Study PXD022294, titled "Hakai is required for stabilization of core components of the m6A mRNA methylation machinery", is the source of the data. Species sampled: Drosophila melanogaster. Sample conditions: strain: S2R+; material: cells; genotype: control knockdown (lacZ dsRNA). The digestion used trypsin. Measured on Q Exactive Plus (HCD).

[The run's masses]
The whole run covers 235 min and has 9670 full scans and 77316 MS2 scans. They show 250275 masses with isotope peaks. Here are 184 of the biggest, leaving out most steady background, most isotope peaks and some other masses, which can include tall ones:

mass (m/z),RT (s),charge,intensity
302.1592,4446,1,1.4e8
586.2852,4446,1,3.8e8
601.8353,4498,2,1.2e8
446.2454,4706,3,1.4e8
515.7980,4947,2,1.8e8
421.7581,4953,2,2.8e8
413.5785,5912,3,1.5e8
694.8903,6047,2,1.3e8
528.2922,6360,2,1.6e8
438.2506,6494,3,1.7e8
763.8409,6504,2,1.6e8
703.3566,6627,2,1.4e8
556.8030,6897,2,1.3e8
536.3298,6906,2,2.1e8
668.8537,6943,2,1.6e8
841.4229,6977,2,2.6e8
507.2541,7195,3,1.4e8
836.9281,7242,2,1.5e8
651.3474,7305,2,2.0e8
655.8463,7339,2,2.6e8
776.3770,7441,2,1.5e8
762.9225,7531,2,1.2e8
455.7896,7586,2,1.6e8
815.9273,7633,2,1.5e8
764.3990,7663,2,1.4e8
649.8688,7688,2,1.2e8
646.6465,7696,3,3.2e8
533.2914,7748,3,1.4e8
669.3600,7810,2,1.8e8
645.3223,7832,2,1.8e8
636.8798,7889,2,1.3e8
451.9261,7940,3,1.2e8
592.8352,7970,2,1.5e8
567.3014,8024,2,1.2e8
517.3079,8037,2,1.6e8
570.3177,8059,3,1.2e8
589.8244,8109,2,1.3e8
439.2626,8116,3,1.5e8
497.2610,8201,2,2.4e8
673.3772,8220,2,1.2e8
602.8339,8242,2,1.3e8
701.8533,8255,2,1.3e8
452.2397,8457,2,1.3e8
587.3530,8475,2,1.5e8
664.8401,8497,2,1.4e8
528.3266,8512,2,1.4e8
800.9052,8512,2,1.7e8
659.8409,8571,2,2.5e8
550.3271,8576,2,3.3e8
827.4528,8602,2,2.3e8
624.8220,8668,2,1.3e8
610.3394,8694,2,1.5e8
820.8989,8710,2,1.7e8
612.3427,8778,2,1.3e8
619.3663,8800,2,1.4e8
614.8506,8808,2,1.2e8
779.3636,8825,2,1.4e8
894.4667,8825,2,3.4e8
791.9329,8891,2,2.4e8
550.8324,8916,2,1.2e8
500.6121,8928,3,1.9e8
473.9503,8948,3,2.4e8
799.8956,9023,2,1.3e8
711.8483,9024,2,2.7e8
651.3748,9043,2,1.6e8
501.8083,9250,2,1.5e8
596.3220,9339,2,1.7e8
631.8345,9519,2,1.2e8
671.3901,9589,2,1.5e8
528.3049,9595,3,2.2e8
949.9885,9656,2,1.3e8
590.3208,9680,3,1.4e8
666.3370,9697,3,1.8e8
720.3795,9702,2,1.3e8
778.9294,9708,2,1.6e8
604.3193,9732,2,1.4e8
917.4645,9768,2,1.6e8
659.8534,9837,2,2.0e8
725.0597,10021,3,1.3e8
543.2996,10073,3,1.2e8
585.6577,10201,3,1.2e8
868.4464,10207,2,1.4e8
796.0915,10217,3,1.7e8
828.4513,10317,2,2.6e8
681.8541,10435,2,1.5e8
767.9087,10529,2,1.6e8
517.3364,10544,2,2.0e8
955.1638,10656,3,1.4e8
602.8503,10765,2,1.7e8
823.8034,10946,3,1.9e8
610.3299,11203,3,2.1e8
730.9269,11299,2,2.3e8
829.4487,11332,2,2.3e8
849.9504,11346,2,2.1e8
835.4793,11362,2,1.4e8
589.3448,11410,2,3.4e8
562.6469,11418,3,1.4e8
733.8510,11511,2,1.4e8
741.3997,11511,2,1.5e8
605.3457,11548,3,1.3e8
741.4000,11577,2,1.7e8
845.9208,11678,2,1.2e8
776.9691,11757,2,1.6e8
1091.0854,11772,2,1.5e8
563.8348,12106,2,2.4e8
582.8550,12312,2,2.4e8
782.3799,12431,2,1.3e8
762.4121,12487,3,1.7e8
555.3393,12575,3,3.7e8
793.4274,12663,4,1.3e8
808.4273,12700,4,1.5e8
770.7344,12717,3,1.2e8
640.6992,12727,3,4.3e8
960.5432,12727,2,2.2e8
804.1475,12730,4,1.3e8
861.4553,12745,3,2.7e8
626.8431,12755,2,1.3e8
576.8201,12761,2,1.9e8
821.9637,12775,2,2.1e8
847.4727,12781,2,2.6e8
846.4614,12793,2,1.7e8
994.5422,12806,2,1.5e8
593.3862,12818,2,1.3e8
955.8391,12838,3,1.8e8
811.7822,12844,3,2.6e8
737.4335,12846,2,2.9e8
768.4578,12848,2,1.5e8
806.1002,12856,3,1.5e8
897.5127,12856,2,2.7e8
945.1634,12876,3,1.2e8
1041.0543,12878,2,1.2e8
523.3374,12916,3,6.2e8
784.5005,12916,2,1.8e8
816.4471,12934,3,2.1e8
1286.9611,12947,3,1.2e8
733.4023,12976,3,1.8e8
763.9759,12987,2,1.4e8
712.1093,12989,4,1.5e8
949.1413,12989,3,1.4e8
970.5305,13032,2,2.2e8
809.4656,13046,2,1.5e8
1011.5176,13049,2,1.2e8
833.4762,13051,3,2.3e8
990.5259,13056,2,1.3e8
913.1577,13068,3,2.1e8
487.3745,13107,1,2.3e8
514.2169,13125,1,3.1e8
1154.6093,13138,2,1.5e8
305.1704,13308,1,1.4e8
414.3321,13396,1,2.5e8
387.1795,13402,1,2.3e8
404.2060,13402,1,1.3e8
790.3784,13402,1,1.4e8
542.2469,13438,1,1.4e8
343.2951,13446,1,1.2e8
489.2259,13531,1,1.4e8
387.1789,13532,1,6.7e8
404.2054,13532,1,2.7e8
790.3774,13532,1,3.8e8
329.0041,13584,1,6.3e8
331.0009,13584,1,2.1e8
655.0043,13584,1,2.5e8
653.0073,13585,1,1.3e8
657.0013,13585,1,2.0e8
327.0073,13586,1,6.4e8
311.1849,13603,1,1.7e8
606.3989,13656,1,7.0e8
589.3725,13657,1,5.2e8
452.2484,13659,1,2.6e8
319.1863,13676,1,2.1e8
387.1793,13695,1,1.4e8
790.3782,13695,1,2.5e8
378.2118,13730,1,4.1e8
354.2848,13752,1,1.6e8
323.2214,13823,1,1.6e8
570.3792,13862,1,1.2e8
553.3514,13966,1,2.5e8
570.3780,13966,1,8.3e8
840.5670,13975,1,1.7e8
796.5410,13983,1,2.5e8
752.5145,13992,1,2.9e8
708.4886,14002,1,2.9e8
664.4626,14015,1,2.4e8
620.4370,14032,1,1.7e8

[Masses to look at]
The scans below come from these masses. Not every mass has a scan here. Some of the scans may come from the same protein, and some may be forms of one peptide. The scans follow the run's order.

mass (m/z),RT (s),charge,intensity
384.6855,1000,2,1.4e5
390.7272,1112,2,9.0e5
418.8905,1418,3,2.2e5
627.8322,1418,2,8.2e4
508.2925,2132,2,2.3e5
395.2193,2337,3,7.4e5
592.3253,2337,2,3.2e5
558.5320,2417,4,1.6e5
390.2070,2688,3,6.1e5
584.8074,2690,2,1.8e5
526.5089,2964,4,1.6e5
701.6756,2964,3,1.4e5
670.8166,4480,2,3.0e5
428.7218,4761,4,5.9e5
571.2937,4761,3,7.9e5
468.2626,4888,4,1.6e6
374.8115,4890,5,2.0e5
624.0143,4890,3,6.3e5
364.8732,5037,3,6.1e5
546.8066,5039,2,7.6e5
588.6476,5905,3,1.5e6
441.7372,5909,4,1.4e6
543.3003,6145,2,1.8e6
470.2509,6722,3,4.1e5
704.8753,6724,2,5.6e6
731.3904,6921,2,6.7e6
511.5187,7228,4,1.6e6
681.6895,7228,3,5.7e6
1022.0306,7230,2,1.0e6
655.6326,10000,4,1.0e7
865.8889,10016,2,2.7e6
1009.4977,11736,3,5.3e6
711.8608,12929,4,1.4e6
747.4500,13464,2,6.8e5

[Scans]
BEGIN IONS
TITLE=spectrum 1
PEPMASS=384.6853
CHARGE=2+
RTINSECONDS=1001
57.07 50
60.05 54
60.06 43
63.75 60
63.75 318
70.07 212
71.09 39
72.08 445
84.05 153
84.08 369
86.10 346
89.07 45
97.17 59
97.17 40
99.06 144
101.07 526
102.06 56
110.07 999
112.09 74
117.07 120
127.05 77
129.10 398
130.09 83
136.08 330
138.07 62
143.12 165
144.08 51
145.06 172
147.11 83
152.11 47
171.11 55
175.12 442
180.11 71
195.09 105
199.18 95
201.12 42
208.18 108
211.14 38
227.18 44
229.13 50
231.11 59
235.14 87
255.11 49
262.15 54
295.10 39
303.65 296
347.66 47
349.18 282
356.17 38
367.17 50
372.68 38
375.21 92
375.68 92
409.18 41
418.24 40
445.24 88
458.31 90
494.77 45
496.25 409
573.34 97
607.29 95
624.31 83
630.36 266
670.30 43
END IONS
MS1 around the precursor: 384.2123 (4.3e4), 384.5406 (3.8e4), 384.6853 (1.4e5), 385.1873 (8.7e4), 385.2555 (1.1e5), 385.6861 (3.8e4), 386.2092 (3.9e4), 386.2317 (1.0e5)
Suggested sequence: GSQFSSR
How sure: 99%
Source protein: Structural maintenance of chromosomes protein (SMC3, Q24098)
Peak assignments:
y1+ 175.12
y2+ 262.15
y3+ 349.18
y4+ 496.25
y5+ 624.31
y6++ 356.17
b2+ 145.06
y5-NH3+ 607.29
y5-H2O++ 303.65
y6-NH3++ 347.66
b2-H2O+ 127.05
b3-H2O+ 255.11
a2+ 117.07
p-H2O++ 375.68
Imm-S 60.05
Imm-Q-NH3 84.05
Imm-Q 101.07
Imm-R-NH3 112.09
Apparently also in the isolation window: HGDVIAR, 2+, precursor 384.21. Ions: b2+ 195.09, b4+ 409.18, y4+ 458.31, y5+ 573.34, y6+ 630.36

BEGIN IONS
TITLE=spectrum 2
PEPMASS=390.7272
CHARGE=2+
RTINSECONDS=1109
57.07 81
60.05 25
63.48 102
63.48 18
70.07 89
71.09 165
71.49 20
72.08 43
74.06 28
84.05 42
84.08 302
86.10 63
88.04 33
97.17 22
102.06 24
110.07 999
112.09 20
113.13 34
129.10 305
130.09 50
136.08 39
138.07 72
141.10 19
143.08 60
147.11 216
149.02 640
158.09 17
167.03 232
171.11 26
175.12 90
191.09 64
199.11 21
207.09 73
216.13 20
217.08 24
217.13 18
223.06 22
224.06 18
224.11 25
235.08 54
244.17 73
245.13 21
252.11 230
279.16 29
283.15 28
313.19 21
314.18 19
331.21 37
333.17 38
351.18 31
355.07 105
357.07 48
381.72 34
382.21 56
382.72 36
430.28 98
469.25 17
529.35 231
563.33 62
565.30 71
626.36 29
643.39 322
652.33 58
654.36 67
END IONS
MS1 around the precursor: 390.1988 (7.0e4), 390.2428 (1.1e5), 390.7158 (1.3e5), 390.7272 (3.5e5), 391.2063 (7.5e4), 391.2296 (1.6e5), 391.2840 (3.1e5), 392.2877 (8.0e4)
Suggested sequence: HNVVVGR
How sure: 99%
Source protein: Structural maintenance of chromosomes protein (SMC3, Q24098)
Peak assignments:
y1+ 175.12
y3+ 331.21
y4+ 430.28
y5+ 529.35
y6+ 643.39
b2+ 252.11
b3+ 351.18
y1-NH3+ 158.09
y3-NH3+ 314.18
y6-NH3+ 626.36
b2-NH3+ 235.08
b3-H2O+ 333.17
a2+ 224.11
p-NH3++ 382.21
int. NVV 313.19
Imm-V 72.08
Imm-H 110.07
Imm-R-NH3 112.09

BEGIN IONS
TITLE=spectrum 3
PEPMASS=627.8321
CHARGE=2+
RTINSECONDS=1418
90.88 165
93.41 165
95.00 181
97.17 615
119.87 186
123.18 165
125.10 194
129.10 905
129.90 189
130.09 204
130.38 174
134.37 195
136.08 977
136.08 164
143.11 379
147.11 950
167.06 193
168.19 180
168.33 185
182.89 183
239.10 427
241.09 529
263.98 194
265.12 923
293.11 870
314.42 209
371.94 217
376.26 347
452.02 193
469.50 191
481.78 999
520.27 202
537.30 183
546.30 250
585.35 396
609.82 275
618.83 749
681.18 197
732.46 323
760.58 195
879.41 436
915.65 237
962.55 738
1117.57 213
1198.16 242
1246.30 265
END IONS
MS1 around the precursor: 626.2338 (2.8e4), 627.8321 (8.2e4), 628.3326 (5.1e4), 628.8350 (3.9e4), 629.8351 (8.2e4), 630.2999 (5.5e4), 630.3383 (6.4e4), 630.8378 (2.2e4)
Suggested sequence: YETELKDTKK
How sure: 99%
Source protein: Structural maintenance of chromosomes protein (SMC3, Q24098)
Peak assignments:
y1+ 147.11
y3+ 376.26
y6+ 732.46
y8+ 962.55
y8++ 481.78
y9++ 546.30
b2+ 293.11
b7+ 879.41
y1-H2O+ 129.10
y1-NH3+ 130.09
y9-H2O++ 537.30
a2+ 265.12
p-H2O++ 618.83
Imm-Y 136.08

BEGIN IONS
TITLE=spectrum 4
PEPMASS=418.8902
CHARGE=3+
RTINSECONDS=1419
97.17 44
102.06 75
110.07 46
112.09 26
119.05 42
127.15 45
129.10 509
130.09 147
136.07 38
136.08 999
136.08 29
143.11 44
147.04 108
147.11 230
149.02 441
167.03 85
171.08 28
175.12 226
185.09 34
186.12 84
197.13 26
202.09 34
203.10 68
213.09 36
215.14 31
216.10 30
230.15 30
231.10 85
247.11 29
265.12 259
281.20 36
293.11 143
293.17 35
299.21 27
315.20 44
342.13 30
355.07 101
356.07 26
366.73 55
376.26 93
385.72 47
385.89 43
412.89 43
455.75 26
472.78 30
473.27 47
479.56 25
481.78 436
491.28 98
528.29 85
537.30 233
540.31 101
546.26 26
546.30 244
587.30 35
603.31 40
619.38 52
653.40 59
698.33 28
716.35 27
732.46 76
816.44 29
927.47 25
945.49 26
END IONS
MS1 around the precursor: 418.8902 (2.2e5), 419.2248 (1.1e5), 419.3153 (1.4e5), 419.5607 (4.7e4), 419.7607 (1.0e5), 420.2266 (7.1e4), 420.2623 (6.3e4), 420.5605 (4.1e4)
Same neutral mass as scan 3, in a different charge state and at about the same time. Recurring here: that scan's b2+, y1+, y3+, y6+, y8++ and y9++.
Suggested sequence: YETELKDTKK
How sure: 99%
Source protein: Structural maintenance of chromosomes protein (SMC3, Q24098)
Peak assignments:
y1+ 147.11
y3+ 376.26
y4+ 491.28
y5+ 619.38
y6+ 732.46
y6++ 366.73
y8++ 481.78
y9++ 546.30
b2+ 293.11
y1-H2O+ 129.10
y1-NH3+ 130.09
y4-H2O+ 473.27
y8-H2O++ 472.78
y9-H2O++ 537.30
b9-NH3++ 546.26
a2+ 265.12
p-H2O+++ 412.89
int. ET-CO 203.10
int. ET-H2O 213.09
int. TK 230.15
int. ET 231.10
Imm-E 102.06
Imm-Y 136.08

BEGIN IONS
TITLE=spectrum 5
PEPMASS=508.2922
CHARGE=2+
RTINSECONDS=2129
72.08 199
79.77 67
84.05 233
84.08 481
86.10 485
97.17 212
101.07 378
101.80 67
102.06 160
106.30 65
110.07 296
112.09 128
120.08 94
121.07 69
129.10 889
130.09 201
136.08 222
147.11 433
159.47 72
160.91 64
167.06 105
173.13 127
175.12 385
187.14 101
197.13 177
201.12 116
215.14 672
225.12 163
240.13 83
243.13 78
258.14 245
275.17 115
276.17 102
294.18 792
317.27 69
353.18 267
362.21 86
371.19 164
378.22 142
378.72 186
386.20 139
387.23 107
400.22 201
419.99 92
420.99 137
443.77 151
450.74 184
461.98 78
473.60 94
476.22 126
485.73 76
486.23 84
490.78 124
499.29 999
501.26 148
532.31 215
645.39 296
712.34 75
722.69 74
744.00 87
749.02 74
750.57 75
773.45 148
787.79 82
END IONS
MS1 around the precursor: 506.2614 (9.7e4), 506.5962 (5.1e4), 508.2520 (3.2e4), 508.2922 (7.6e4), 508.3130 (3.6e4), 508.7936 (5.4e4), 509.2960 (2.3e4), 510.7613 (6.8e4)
Suggested sequence: ELQLKEQK
How sure: 95%
Source protein: Structural maintenance of chromosomes protein (SMC3, Q24098)
Peak assignments:
y1+ 147.11
y2+ 275.17
y4+ 532.31
y5+ 645.39
y6+ 773.45
y6++ 387.23
y7++ 443.77
b2+ 243.13
b3+ 371.19
y1-H2O+ 129.10
y1-NH3+ 130.09
y2-NH3+ 258.14
y3-H2O+ 386.20
y6-H2O++ 378.22
y6-NH3++ 378.72
b2-H2O+ 225.12
b3-H2O+ 353.18
b6-H2O++ 362.21
a1+ 102.06
a2+ 215.14
p-H2O++ 499.29
Imm-E-H2O 84.05
Imm-K-NH3 84.08
Imm-L/I 86.10
Imm-Q 101.07

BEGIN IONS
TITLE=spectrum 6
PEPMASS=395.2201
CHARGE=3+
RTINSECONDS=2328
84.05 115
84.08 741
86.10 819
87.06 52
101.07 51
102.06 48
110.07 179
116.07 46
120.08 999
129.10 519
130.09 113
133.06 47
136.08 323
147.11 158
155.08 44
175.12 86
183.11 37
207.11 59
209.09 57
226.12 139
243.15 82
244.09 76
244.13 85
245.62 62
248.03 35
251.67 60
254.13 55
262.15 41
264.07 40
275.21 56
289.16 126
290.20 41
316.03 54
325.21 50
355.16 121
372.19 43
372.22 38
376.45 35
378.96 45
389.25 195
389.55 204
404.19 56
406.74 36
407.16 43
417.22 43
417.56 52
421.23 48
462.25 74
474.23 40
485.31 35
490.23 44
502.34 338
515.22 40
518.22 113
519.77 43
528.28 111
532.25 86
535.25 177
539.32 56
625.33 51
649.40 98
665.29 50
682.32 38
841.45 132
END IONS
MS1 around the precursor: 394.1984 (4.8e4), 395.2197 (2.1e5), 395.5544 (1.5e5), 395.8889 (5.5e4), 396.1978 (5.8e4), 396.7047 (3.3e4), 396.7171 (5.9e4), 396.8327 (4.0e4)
Suggested sequence: KDQYFLNKK
How sure: 99%
Source protein: Structural maintenance of chromosomes protein (SMC3, Q24098)
Peak assignments:
y1+ 147.11
y2+ 275.21
y3+ 389.25
y4+ 502.34
y4++ 251.67
y5+ 649.40
y5++ 325.21
y6++ 406.74
y8++ 528.28
b2+ 244.13
b3+ 372.19
b4+ 535.25
b5+ 682.32
y1-H2O+ 129.10
y1-NH3+ 130.09
y3-NH3+ 372.22
y4-NH3+ 485.31
y7-NH3++ 462.25
y8-NH3++ 519.77
b2-H2O+ 226.12
b3-NH3+ 355.16
b4-NH3+ 518.22
b5-NH3+ 665.29
p-NH3+++ 389.55
int. NK 243.15
int. DQ 244.09
int. DQY 407.16
Imm-Q-NH3 84.05
Imm-K-NH3 84.08
Imm-L/I 86.10
Imm-N 87.06
Imm-Q 101.07
Imm-F 120.08
Imm-Y 136.08

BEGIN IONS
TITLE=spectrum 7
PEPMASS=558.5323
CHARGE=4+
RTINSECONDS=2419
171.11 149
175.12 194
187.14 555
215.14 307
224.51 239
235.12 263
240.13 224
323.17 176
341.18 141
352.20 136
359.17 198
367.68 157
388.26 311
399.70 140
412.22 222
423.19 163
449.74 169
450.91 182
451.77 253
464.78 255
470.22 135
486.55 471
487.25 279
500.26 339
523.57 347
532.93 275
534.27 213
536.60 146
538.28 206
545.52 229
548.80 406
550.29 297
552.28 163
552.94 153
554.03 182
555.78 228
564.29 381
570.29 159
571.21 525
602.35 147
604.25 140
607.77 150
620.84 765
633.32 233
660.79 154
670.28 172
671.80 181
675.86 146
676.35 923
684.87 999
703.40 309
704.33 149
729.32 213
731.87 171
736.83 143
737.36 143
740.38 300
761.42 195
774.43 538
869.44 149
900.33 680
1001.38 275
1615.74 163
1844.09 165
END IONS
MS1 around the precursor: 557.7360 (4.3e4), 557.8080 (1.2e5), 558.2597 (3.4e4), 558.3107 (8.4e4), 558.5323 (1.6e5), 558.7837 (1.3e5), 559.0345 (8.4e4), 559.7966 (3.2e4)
Suggested sequence: KETQM(ox)TQQLQTHKEELSR
How sure: 99%
Source protein: Structural maintenance of chromosomes protein (SMC3, Q24098)
Peak assignments:
y1+ 175.12
y5+ 633.32
y6+ 761.42
y7++ 449.74
y8++ 500.26
y9++ 564.29
y10++ 620.84
y11++ 684.87
b4+ 487.25
y9-NH3++ 555.78
y11-H2O++ 675.86
y11-NH3++ 676.35
y12-NH3++ 740.38
b2-H2O+ 240.13
b3-H2O+ 341.18
b4-NH3+ 470.22
b5-CH4SO+ 570.29
b6-H2O++ 359.17
b7-H2O++ 423.19
p-H2O++++ 554.03

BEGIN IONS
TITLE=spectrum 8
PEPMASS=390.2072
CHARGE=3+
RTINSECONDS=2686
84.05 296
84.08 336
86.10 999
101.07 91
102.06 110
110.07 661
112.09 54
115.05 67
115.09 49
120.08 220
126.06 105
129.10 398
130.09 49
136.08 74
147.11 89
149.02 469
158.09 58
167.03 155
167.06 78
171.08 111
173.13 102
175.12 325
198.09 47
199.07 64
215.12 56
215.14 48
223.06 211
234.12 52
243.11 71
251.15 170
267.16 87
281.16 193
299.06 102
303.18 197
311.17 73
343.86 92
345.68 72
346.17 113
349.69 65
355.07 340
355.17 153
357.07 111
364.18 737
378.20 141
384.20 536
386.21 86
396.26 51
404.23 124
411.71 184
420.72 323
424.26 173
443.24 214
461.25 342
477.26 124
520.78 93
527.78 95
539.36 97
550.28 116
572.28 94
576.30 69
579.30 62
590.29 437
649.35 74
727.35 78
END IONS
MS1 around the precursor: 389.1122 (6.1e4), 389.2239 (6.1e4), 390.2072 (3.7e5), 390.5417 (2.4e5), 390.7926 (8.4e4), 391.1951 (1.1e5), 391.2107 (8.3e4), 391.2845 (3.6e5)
Suggested sequence: QSLLHEGTGAR
How sure: 99%
Source protein: Structural maintenance of chromosomes protein (SMC3, Q24098)
Peak assignments:
y1+ 175.12
y3+ 303.18
y4+ 404.23
y5+ 461.25
y6+ 590.29
y7+ 727.35
y7++ 364.18
y8++ 420.72
y9++ 477.26
y10++ 520.78
y1-NH3+ 158.09
y4-H2O+ 386.21
y5-H2O+ 443.24
y6-H2O+ 572.28
y7-H2O++ 355.17
y8-H2O++ 411.71
b2-H2O+ 198.09
b2-NH3+ 199.07
b3-H2O+ 311.17
b4-H2O+ 424.26
b5-H2O++ 281.16
b6-H2O++ 345.68
a1+ 101.07
p-H2O+++ 384.20
int. LH 251.15
Imm-E-H2O 84.05
Imm-L/I 86.10
Imm-E 102.06
Imm-H 110.07
Imm-R-NH3 112.09

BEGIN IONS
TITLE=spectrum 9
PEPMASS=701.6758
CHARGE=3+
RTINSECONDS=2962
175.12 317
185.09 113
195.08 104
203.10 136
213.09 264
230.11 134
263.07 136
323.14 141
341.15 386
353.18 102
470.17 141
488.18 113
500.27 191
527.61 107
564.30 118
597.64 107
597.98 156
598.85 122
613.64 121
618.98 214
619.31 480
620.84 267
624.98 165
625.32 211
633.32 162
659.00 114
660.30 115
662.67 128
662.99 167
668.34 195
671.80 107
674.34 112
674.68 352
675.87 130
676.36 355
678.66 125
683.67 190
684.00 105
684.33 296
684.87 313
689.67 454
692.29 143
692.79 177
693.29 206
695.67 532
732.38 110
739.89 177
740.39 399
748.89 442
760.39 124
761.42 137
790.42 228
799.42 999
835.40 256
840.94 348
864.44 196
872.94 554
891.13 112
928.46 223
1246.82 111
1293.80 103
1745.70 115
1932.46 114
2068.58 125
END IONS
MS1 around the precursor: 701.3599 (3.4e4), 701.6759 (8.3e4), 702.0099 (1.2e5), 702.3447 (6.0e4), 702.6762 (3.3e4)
Compared with scan 7, this peptide measures about 128.09 Da lighter. Shared peaks include scan 7's y1+, y5+, y6+, y8++, y9++, y10++ and y11++.
Suggested sequence: ETQM(ox)TQQLQTHKEELSR
How sure: 99%
Source protein: Structural maintenance of chromosomes protein (SMC3, Q24098)
Peak assignments:
y1+ 175.12
y5+ 633.32
y6+ 761.42
y8++ 500.27
y9++ 564.30
y10++ 620.84
y11++ 684.87
y12++ 748.89
y13++ 799.42
y14++ 872.94
y15+++ 624.98
y11-H2O++ 675.87
y11-NH3++ 676.36
y12-H2O++ 739.89
y12-NH3++ 740.39
y13-H2O++ 790.42
y14-CH4SO++ 840.94
y14-NH3++ 864.44
y15-NH3++ 928.46
b2-H2O+ 213.09
b3-H2O+ 341.15
b4-H2O+ 488.18
a2+ 203.10
p-H2O+++ 695.67
int. TQ 230.11
y15+++ iso1 625.32

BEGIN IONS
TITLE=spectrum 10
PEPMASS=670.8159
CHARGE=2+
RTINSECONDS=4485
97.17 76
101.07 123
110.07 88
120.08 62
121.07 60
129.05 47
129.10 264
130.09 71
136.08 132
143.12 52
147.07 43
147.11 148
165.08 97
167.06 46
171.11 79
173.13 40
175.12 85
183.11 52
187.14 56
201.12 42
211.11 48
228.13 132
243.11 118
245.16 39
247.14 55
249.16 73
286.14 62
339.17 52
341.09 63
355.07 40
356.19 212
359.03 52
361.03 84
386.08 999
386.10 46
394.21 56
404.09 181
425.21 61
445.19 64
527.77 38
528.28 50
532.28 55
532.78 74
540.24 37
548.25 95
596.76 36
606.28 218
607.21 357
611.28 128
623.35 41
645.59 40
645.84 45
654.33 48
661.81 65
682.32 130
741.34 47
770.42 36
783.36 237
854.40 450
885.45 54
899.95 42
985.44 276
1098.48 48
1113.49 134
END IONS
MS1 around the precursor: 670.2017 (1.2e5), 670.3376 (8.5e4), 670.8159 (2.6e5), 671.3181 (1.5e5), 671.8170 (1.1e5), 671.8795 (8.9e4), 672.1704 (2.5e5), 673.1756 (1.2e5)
Suggested sequence: INQMATAADSYR
How sure: 99%
Source protein: Structural maintenance of chromosomes protein (SMC3, Q24098)
Peak assignments:
y1+ 175.12
y3+ 425.21
y4+ 540.24
y5+ 611.28
y6+ 682.32
y7+ 783.36
y8+ 854.40
y9+ 985.44
y10+ 1113.49
b2+ 228.13
b3+ 356.19
y10-H2O++ 548.25
b2-NH3+ 211.11
b3-NH3+ 339.17
p-H2O++ 661.81
int. NQMA 445.19
Imm-Q 101.07
Imm-Y 136.08

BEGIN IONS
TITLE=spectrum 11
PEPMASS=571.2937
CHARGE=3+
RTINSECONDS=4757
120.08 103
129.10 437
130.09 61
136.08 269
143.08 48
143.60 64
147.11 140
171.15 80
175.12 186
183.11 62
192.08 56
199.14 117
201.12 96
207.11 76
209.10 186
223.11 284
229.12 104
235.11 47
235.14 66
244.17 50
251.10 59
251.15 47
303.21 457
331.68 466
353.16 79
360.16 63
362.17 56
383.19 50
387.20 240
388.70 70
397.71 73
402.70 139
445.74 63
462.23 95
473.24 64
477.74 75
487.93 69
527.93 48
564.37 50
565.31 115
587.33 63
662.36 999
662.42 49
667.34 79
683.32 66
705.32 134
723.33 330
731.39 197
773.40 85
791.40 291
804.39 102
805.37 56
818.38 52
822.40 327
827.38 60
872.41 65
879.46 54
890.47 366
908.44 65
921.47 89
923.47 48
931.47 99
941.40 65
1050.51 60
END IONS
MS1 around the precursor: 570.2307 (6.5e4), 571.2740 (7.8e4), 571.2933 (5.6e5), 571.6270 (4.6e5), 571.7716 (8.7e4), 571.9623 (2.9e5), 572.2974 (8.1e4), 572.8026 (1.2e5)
Suggested sequence: SYKDQTVVEPFDKR
How sure: 99%
Source protein: Structural maintenance of chromosomes protein (SMC3, Q24098)
Peak assignments:
y1+ 175.12
y2+ 303.21
y4+ 565.31
y5+ 662.36
y5++ 331.68
y6+ 791.40
y7+ 890.47
y7++ 445.74
y11++ 667.34
y12++ 731.39
y12+++ 487.93
b2+ 251.10
b6+ 723.33
b6++ 362.17
b7+ 822.40
b8+ 921.47
b9+ 1050.51
y2-NH3++ 143.60
y6-H2O+ 773.40
y6-H2O++ 387.20
b6-H2O++ 353.16
b7-H2O+ 804.39
b7-NH3+ 805.37
b7-H2O++ 402.70
a2+ 223.11
int. VV-CO 171.15
int. TV-H2O 183.11
int. VV 199.14
int. TV 201.12
int. VE 229.12
int. PFD 360.16
int. KDQT 473.24
Imm-F 120.08
Imm-Y 136.08

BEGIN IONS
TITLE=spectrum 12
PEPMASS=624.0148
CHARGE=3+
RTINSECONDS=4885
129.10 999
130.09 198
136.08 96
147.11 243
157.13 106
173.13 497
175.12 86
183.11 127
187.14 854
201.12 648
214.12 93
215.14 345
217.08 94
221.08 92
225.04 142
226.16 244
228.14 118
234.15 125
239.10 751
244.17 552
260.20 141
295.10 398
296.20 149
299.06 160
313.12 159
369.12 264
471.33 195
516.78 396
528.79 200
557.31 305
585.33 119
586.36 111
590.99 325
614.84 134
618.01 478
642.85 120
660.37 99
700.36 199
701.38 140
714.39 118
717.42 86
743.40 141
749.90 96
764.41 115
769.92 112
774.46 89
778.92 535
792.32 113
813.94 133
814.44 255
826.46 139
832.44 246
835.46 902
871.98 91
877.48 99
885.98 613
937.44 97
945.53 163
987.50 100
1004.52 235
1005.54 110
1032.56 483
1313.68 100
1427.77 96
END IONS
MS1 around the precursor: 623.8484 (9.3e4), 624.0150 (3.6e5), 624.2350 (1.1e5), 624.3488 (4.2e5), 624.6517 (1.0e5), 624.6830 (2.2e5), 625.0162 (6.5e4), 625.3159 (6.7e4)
Suggested sequence: VTIAEREKELDDVKPK
How sure: 99%
Source protein: Structural maintenance of chromosomes protein (SMC3, Q24098)
Peak assignments:
y1+ 147.11
y2+ 244.17
y4+ 471.33
y5+ 586.36
y6+ 701.38
y12++ 743.40
y13++ 778.92
y14++ 835.46
y14+++ 557.31
y15++ 885.98
y15+++ 590.99
b2+ 201.12
b9++ 528.79
b10++ 585.33
b11++ 642.85
b12++ 700.36
b13++ 749.90
b14++ 813.94
y1-H2O+ 129.10
y1-NH3+ 130.09
y2-H2O+ 226.16
y13-H2O++ 769.92
y14-H2O++ 826.46
b2-H2O+ 183.11
b3-H2O+ 296.20
a2+ 173.13
p-H2O+++ 618.01
int. TI-CO 187.14
int. TI 215.14
b14++ iso1 814.44

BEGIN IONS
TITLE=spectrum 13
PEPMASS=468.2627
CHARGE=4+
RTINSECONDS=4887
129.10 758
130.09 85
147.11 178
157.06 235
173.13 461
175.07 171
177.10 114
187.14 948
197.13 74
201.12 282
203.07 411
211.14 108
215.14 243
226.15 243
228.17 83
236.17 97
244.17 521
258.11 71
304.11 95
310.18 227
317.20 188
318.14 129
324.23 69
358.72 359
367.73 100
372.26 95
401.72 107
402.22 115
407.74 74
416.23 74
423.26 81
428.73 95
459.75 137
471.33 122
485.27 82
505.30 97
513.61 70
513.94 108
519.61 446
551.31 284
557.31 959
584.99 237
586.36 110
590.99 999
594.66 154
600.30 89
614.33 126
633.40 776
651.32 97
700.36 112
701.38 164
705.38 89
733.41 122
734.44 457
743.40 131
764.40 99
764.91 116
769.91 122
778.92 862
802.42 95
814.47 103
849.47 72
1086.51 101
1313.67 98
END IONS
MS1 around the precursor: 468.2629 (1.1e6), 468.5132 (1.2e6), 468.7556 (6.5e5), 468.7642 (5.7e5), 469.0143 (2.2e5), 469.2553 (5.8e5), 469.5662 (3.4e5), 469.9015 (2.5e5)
Same neutral mass as scan 12, at another charge and at about the same time. Recurring here: scan 12's y2+, y4+, y5+, y6+, y12++, y13++, y14+++ and y15+++.
Suggested sequence: VTIAEREKELDDVKPK
How sure: 99%
Source protein: Structural maintenance of chromosomes protein (SMC3, Q24098)
Peak assignments:
y1+ 147.11
y2+ 244.17
y3+ 372.26
y4+ 471.33
y4++ 236.17
y5+ 586.36
y6+ 701.38
y7+ 814.47
y7++ 407.74
y12++ 743.40
y13++ 778.92
y13+++ 519.61
y14+++ 557.31
y15+++ 590.99
b2+ 201.12
b12++ 700.36
y1-H2O+ 129.10
y1-NH3+ 130.09
y2-H2O+ 226.15
y13-H2O++ 769.91
a2+ 173.13
int. TI-CO 187.14
int. TI-H2O 197.13
int. TI 215.14
int. VK 228.17
Apparently also in the isolation window: SDTPLIYK, 2+, precursor 468.76. Ions: b2+ 203.07, b3+ 304.11, y2+ 310.18, y3+ 423.26, y5+ 633.40, y6+ 734.44, y7+ 849.47

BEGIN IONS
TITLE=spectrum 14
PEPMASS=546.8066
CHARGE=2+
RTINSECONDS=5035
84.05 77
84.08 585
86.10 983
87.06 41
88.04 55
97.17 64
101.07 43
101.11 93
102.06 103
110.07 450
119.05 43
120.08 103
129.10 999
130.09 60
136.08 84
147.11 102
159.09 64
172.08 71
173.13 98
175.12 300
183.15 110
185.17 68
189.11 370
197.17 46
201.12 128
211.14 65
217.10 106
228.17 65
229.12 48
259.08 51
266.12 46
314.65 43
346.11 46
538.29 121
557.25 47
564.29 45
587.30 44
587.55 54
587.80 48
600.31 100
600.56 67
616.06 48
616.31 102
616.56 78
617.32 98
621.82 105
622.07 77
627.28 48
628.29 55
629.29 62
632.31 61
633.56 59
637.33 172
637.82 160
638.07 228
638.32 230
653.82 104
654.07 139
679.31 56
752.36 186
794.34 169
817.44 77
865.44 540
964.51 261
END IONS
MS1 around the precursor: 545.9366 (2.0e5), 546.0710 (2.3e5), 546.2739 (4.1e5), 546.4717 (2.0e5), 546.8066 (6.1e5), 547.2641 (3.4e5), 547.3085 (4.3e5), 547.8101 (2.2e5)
Suggested sequence: KVLDSFVER
How sure: 99%
Source protein: Structural maintenance of chromosomes protein (SMC3, Q24098)
Peak assignments:
y1+ 175.12
y5+ 637.33
y6+ 752.36
y7+ 865.44
y8+ 964.51
b2+ 228.17
b2-NH3+ 211.14
a1+ 101.11
p-NH3++ 538.29
Imm-E-H2O 84.05
Imm-K-NH3 84.08
Imm-L/I 86.10
Imm-D 88.04
Imm-E 102.06
Imm-F 120.08

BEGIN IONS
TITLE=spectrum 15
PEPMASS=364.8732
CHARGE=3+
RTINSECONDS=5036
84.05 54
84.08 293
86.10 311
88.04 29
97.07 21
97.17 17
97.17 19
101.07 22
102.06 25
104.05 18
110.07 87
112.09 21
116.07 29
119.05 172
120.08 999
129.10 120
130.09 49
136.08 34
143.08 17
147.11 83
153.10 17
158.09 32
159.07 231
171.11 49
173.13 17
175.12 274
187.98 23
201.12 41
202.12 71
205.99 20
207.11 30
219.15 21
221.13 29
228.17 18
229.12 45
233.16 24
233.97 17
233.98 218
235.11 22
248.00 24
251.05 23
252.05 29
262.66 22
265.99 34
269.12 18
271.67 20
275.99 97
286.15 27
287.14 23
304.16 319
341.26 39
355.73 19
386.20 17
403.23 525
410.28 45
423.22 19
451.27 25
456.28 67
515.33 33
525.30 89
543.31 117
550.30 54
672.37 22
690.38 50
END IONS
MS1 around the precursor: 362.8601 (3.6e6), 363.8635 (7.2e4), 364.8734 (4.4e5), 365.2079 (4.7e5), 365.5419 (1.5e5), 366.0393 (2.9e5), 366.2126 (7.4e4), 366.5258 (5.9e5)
Suggested sequence: KVLDSFVER
How sure: 99%
Source protein: Structural maintenance of chromosomes protein (SMC3, Q24098)
Peak assignments:
y1+ 175.12
y2+ 304.16
y3+ 403.23
y3++ 202.12
y4+ 550.30
b2+ 228.17
b3+ 341.26
b4+ 456.28
b5+ 543.31
b6+ 690.38
y1-NH3+ 158.09
y2-H2O+ 286.15
y2-NH3+ 287.14
y3-NH3+ 386.20
b5-H2O+ 525.30
b6-H2O+ 672.37
int. LD-CO 201.12
int. SF-CO 207.11
int. LD 229.12
int. SF 235.11
Imm-E-H2O 84.05
Imm-K-NH3 84.08
Imm-L/I 86.10
Imm-D 88.04
Imm-E 102.06
Imm-R-NH3 112.09
Imm-F 120.08

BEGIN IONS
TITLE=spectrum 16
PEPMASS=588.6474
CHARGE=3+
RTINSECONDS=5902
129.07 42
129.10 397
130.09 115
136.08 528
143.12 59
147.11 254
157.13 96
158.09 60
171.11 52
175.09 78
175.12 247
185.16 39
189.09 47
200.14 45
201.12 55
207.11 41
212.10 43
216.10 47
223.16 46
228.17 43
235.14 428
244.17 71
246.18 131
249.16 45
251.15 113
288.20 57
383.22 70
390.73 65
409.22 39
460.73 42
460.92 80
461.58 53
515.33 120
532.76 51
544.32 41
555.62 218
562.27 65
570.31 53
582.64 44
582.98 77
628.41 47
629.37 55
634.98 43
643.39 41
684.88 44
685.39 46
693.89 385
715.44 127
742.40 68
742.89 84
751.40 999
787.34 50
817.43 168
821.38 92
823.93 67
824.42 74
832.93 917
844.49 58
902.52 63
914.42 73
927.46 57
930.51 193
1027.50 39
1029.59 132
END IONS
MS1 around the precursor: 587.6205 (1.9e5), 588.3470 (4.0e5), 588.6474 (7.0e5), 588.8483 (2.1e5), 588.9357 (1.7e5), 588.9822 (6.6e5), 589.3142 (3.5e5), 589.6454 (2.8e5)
Suggested sequence: VYDERKEESLNLLR
How sure: 99%
Source protein: Structural maintenance of chromosomes protein (SMC3, Q24098)
Peak assignments:
y1+ 175.12
y2+ 288.20
y4+ 515.33
y5+ 628.41
y6+ 715.44
y7+ 844.49
y10++ 629.37
y11++ 693.89
y12++ 751.40
y13++ 832.93
y13+++ 555.62
b7++ 460.73
y1-NH3+ 158.09
y11-H2O++ 684.88
y12-H2O++ 742.40
y12-NH3++ 742.89
y13-H2O++ 823.93
y13-NH3++ 824.42
a2+ 235.14
p-H2O+++ 582.64
p-NH3+++ 582.98
int. SL 201.12
Imm-Y 136.08
y11-H2O++ iso1 685.39

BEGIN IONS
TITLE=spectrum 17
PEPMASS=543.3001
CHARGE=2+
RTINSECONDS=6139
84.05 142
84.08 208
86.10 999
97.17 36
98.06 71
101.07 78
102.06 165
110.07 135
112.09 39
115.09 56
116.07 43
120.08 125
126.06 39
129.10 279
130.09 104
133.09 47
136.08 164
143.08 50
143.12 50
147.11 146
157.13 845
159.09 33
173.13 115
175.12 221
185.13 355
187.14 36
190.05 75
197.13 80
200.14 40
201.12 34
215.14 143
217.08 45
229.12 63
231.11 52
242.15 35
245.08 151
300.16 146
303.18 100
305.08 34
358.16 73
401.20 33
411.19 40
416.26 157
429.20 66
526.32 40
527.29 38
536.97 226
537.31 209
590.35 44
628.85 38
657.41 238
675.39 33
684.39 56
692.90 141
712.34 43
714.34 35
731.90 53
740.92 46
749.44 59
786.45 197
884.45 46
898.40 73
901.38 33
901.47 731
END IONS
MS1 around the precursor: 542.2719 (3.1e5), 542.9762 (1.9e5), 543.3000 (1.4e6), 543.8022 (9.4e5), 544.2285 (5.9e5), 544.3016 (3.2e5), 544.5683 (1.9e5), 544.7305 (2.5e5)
Suggested sequence: ALDELQLQR
How sure: 99%
Source protein: Structural maintenance of chromosomes protein (SMC3, Q24098)
Peak assignments:
y1+ 175.12
y2+ 303.18
y3+ 416.26
y5+ 657.41
y6+ 786.45
y7+ 901.47
b2+ 185.13
b3+ 300.16
b4+ 429.20
y4-NH3+ 527.29
y7-NH3+ 884.45
b4-H2O+ 411.19
a2+ 157.13
a4+ 401.20
int. LD-CO 201.12
int. DE-CO 217.08
int. LD 229.12
int. LQ 242.15
int. DE 245.08
int. LDE 358.16
Imm-E-H2O 84.05
Imm-L/I 86.10
Imm-Q 101.07
Imm-E 102.06
Imm-R-NH3 112.09

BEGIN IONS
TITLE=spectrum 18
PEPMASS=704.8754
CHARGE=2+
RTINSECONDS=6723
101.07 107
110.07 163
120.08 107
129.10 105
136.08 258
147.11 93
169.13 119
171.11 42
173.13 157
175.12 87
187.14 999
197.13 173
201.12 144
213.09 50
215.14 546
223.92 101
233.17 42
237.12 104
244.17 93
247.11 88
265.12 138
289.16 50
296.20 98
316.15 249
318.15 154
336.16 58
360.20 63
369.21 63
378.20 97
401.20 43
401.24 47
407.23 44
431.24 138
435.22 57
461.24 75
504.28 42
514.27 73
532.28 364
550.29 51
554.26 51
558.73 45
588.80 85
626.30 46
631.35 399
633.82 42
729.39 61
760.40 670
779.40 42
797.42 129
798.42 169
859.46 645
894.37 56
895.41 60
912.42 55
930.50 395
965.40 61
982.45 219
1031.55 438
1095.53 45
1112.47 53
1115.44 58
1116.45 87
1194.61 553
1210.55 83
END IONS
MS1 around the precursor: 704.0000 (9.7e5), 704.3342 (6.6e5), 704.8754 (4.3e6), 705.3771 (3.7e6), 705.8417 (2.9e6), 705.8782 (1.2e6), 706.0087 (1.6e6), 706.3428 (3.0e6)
Suggested sequence: TIYTAVEVTAANR
How sure: 99%
Source protein: Structural maintenance of chromosomes protein (SMC3, Q24098)
Peak assignments:
y1+ 175.12
y2+ 289.16
y3+ 360.20
y4+ 431.24
y5+ 532.28
y6+ 631.35
y7+ 760.40
y8+ 859.46
y9+ 930.50
y10+ 1031.55
y11+ 1194.61
b2+ 215.14
b3+ 378.20
b5+ 550.29
y11-H2O++ 588.80
b2-H2O+ 197.13
b4-H2O+ 461.24
a2+ 187.14
int. AV 171.11
int. YT-CO 237.12
int. YT-H2O 247.11
int. YT 265.12
int. YTA-H2O 318.15
int. YTA 336.16
int. TAVE 401.20
int. YTAV 435.22
Imm-Y 136.08
Apparently also in the isolation window: SLDISGDYDQVAK, 2+, precursor 705.84. Ions: y1+ 147.11, b2+ 201.12, b3+ 316.15, y8+ 895.41, y9+ 982.45, y10+ 1095.53, y11+ 1210.55

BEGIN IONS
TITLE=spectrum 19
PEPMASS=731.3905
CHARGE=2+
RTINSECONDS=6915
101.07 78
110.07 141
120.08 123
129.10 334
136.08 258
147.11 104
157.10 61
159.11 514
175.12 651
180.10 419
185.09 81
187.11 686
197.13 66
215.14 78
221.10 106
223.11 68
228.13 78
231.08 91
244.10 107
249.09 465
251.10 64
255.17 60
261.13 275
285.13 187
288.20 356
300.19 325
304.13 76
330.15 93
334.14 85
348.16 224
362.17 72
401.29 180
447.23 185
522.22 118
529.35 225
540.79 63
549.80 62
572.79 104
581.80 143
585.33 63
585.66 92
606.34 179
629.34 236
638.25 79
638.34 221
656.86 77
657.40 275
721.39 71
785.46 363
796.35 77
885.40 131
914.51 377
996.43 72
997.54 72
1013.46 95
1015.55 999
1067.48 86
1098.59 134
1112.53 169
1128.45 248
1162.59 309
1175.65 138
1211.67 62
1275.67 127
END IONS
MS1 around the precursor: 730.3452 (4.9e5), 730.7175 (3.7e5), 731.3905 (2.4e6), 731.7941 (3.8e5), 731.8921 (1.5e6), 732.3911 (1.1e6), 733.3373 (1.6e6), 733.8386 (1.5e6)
Suggested sequence: SVLM(ox)TEQQQLLR
How sure: 99%
Source protein: Structural maintenance of chromosomes protein (SMC3, Q24098)
Peak assignments:
y1+ 175.12
y2+ 288.20
y3+ 401.29
y4+ 529.35
y5+ 657.40
y6+ 785.46
y7+ 914.51
y8+ 1015.55
y9+ 1162.59
y9++ 581.80
y10+ 1275.67
y10++ 638.34
b2+ 187.11
b3+ 300.19
b4+ 447.23
y8-H2O+ 997.54
y9-CH4SO+ 1098.59
y9-CH4SO++ 549.80
y9-H2O++ 572.79
y10-CH4SO+ 1211.67
y10-CH4SO++ 606.34
y10-H2O++ 629.34
a2+ 159.11
int. M(ox)T-CO 221.10
int. M(ox)T-H2O 231.08
int. M(ox)T 249.09
int. LM(ox) 261.13
int. LM(ox)T 362.17
Imm-Q 101.07

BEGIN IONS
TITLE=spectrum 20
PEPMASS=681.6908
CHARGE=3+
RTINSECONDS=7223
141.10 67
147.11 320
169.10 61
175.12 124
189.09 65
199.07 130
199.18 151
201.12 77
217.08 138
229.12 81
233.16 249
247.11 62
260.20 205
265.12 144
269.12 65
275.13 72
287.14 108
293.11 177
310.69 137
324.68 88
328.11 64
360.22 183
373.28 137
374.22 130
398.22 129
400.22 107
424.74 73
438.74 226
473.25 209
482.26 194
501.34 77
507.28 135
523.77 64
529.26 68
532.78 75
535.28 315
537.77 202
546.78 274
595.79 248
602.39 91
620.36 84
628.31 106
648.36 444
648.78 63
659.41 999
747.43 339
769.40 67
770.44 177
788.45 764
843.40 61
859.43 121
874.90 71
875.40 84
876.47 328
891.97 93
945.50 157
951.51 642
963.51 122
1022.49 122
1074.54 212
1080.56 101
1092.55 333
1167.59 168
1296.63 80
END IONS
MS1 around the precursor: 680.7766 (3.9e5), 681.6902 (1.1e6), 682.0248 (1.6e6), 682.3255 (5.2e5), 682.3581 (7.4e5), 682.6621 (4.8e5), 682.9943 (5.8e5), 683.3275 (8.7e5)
Suggested sequence: LFHHIVESEYEGTQILK
How sure: 99%
Source protein: Structural maintenance of chromosomes protein (SMC3, Q24098)
Peak assignments:
y1+ 147.11
y2+ 260.20
y3+ 373.28
y4+ 501.34
y5+ 602.39
y6+ 659.41
y7+ 788.45
y8+ 951.51
y9+ 1080.56
y10+ 1167.59
y11+ 1296.63
b3+ 398.22
b4+ 535.28
b5+ 648.36
b5++ 324.68
b6+ 747.43
b6++ 374.22
b7+ 876.47
b7++ 438.74
b8+ 963.51
b8++ 482.26
b9+ 1092.55
b9++ 546.78
b10++ 628.31
y7-H2O+ 770.44
b8-H2O+ 945.50
b8-H2O++ 473.25
b9-H2O+ 1074.54
b9-H2O++ 537.77
a2+ 233.16
a4+ 507.28
a5+ 620.36
int. ES-CO 189.09
int. ES-H2O 199.07
int. VE-CO 201.12
int. ES 217.08
int. VE 229.12
int. EY-CO 265.12
int. GTQ-H2O 269.12
int. HH 275.13
int. GTQ 287.14
int. EY 293.11
int. GTQI 400.22

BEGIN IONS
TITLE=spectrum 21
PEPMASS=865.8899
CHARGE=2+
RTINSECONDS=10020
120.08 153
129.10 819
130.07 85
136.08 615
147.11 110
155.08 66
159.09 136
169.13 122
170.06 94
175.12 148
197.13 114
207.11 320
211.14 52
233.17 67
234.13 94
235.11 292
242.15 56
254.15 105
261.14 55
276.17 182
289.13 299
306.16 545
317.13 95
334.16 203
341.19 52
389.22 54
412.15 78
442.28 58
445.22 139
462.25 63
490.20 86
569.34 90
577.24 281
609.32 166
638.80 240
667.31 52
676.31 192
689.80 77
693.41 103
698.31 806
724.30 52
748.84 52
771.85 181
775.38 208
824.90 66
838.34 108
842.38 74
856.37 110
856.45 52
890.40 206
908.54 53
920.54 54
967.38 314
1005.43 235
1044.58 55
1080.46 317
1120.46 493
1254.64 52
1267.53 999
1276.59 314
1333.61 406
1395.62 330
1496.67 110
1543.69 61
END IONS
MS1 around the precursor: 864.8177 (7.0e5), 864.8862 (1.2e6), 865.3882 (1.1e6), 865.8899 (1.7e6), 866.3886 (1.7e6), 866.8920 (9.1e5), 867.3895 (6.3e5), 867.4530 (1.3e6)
Suggested sequence: AYYGPVIENFSC(nem)DK
How sure: 99%
Source protein: Structural maintenance of chromosomes protein (SMC3, Q24098)
Peak assignments:
y1+ 147.11
y3+ 490.20
y5+ 724.30
y6+ 838.34
y7+ 967.38
y8+ 1080.46
y10+ 1276.59
y10++ 638.80
y11+ 1333.61
y11++ 667.31
y12+ 1496.67
y12++ 748.84
b2+ 235.11
y1-H2O+ 129.10
a2+ 207.11
int. GPV 254.15
Imm-F 120.08
Imm-Y 136.08

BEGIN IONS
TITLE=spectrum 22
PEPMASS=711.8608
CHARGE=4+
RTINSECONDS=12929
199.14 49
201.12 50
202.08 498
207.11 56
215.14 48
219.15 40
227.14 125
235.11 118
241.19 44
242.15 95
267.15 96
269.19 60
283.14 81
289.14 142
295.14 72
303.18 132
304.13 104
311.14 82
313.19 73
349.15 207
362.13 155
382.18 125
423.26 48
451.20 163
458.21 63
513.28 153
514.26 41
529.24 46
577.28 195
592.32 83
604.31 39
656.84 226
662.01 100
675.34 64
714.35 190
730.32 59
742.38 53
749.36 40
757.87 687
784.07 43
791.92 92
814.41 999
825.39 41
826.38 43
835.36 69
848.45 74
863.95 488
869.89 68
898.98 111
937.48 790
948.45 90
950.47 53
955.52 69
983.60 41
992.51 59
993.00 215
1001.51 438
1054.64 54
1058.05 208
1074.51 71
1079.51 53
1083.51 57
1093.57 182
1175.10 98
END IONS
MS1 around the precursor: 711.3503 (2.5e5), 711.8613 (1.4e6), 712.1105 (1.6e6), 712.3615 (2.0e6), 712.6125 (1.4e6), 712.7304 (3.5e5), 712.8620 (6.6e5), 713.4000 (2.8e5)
Suggested sequence: SNFFYAIQFVLSDEFTHLRPEQR
How sure: 99%
Source protein: Structural maintenance of chromosomes protein (SMC3, Q24098)
Peak assignments:
y2+ 303.18
y9++ 592.32
y10++ 656.84
y11++ 714.35
y12++ 757.87
y13++ 814.41
y14++ 863.95
y15++ 937.48
y16++ 1001.51
y17++ 1058.05
y18++ 1093.57
y19++ 1175.10
b2+ 202.08
b3+ 349.15
b6+ 730.32
y12-NH3++ 749.36
y16-H2O++ 992.51
y16-NH3++ 993.00
b7-H2O+ 825.39
b7-NH3+ 826.38
int. LS 201.12
int. YA-CO 207.11
int. YA 235.11
int. IQ 242.15
int. FF-CO 267.15
int. FY-CO 283.14
int. FF 295.14
int. FY 311.14
int. AIQ 313.19
int. FYA 382.18
int. FFY 458.21

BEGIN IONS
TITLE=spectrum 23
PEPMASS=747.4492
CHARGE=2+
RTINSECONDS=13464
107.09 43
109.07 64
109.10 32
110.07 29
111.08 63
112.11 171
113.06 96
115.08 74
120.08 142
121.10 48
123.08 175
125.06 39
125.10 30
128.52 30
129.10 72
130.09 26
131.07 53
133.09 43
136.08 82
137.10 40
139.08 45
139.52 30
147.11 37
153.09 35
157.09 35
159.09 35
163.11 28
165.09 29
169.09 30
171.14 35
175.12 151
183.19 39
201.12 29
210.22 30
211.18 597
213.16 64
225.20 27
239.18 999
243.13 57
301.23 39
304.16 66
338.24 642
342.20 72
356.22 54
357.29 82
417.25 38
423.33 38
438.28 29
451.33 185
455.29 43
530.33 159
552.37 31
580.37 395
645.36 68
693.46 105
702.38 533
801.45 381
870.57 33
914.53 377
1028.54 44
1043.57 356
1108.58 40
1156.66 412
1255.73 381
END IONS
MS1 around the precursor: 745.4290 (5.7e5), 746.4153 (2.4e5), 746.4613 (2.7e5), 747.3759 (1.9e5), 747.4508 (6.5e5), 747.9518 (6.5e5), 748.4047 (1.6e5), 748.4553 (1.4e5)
Suggested sequence: unassigned

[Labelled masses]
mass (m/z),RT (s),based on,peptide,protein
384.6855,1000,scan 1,GSQFSSR,SMC3
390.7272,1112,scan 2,HNVVVGR,SMC3
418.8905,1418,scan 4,YETELKDTKK,SMC3
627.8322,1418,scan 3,YETELKDTKK,SMC3
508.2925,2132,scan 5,ELQLKEQK,SMC3
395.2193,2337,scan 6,KDQYFLNKK,SMC3
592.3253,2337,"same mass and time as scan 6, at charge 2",KDQYFLNKK,SMC3
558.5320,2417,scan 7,KETQM(ox)TQQLQTHKEELSR,SMC3
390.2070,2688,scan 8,QSLLHEGTGAR,SMC3
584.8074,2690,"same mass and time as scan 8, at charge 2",QSLLHEGTGAR,SMC3
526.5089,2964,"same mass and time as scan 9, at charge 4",ETQM(ox)TQQLQTHKEELSR,SMC3
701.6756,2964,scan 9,ETQM(ox)TQQLQTHKEELSR,SMC3
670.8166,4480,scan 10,INQMATAADSYR,SMC3
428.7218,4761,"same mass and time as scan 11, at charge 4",SYKDQTVVEPFDKR,SMC3
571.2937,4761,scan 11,SYKDQTVVEPFDKR,SMC3
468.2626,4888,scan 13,VTIAEREKELDDVKPK,SMC3
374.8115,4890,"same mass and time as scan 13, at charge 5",VTIAEREKELDDVKPK,SMC3
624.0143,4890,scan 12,VTIAEREKELDDVKPK,SMC3
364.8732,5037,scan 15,KVLDSFVER,SMC3
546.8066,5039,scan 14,KVLDSFVER,SMC3
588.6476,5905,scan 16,VYDERKEESLNLLR,SMC3
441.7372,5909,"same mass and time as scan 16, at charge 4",VYDERKEESLNLLR,SMC3
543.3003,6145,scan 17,ALDELQLQR,SMC3
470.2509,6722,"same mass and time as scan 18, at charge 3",TIYTAVEVTAANR,SMC3
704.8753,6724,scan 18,TIYTAVEVTAANR,SMC3
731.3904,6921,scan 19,SVLM(ox)TEQQQLLR,SMC3
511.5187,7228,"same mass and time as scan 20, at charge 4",LFHHIVESEYEGTQILK,SMC3
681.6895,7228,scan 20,LFHHIVESEYEGTQILK,SMC3
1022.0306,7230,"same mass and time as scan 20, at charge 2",LFHHIVESEYEGTQILK,SMC3
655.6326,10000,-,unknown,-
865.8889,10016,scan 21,AYYGPVIENFSC(nem)DK,SMC3
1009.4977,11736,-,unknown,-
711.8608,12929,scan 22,SNFFYAIQFVLSDEFTHLRPEQR,SMC3
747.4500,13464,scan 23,unknown,-

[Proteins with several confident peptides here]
- Scans 1, 2, 3, 4, 5, 6, 7, 8, 9, 10, 11, 12, 13, 14, 15, 16, 17, 18, 19, 20, 21 and 22: 19 peptides of Structural maintenance of chromosomes protein (SMC3, Q24098). These scans cover residues 44-64, 70-103, 137-145, 175-186, 198-211, 259-277, 320-331, 366-381, 395-402, 413-419, 506-523, 545-553 and 563-606 of its 1231 residues.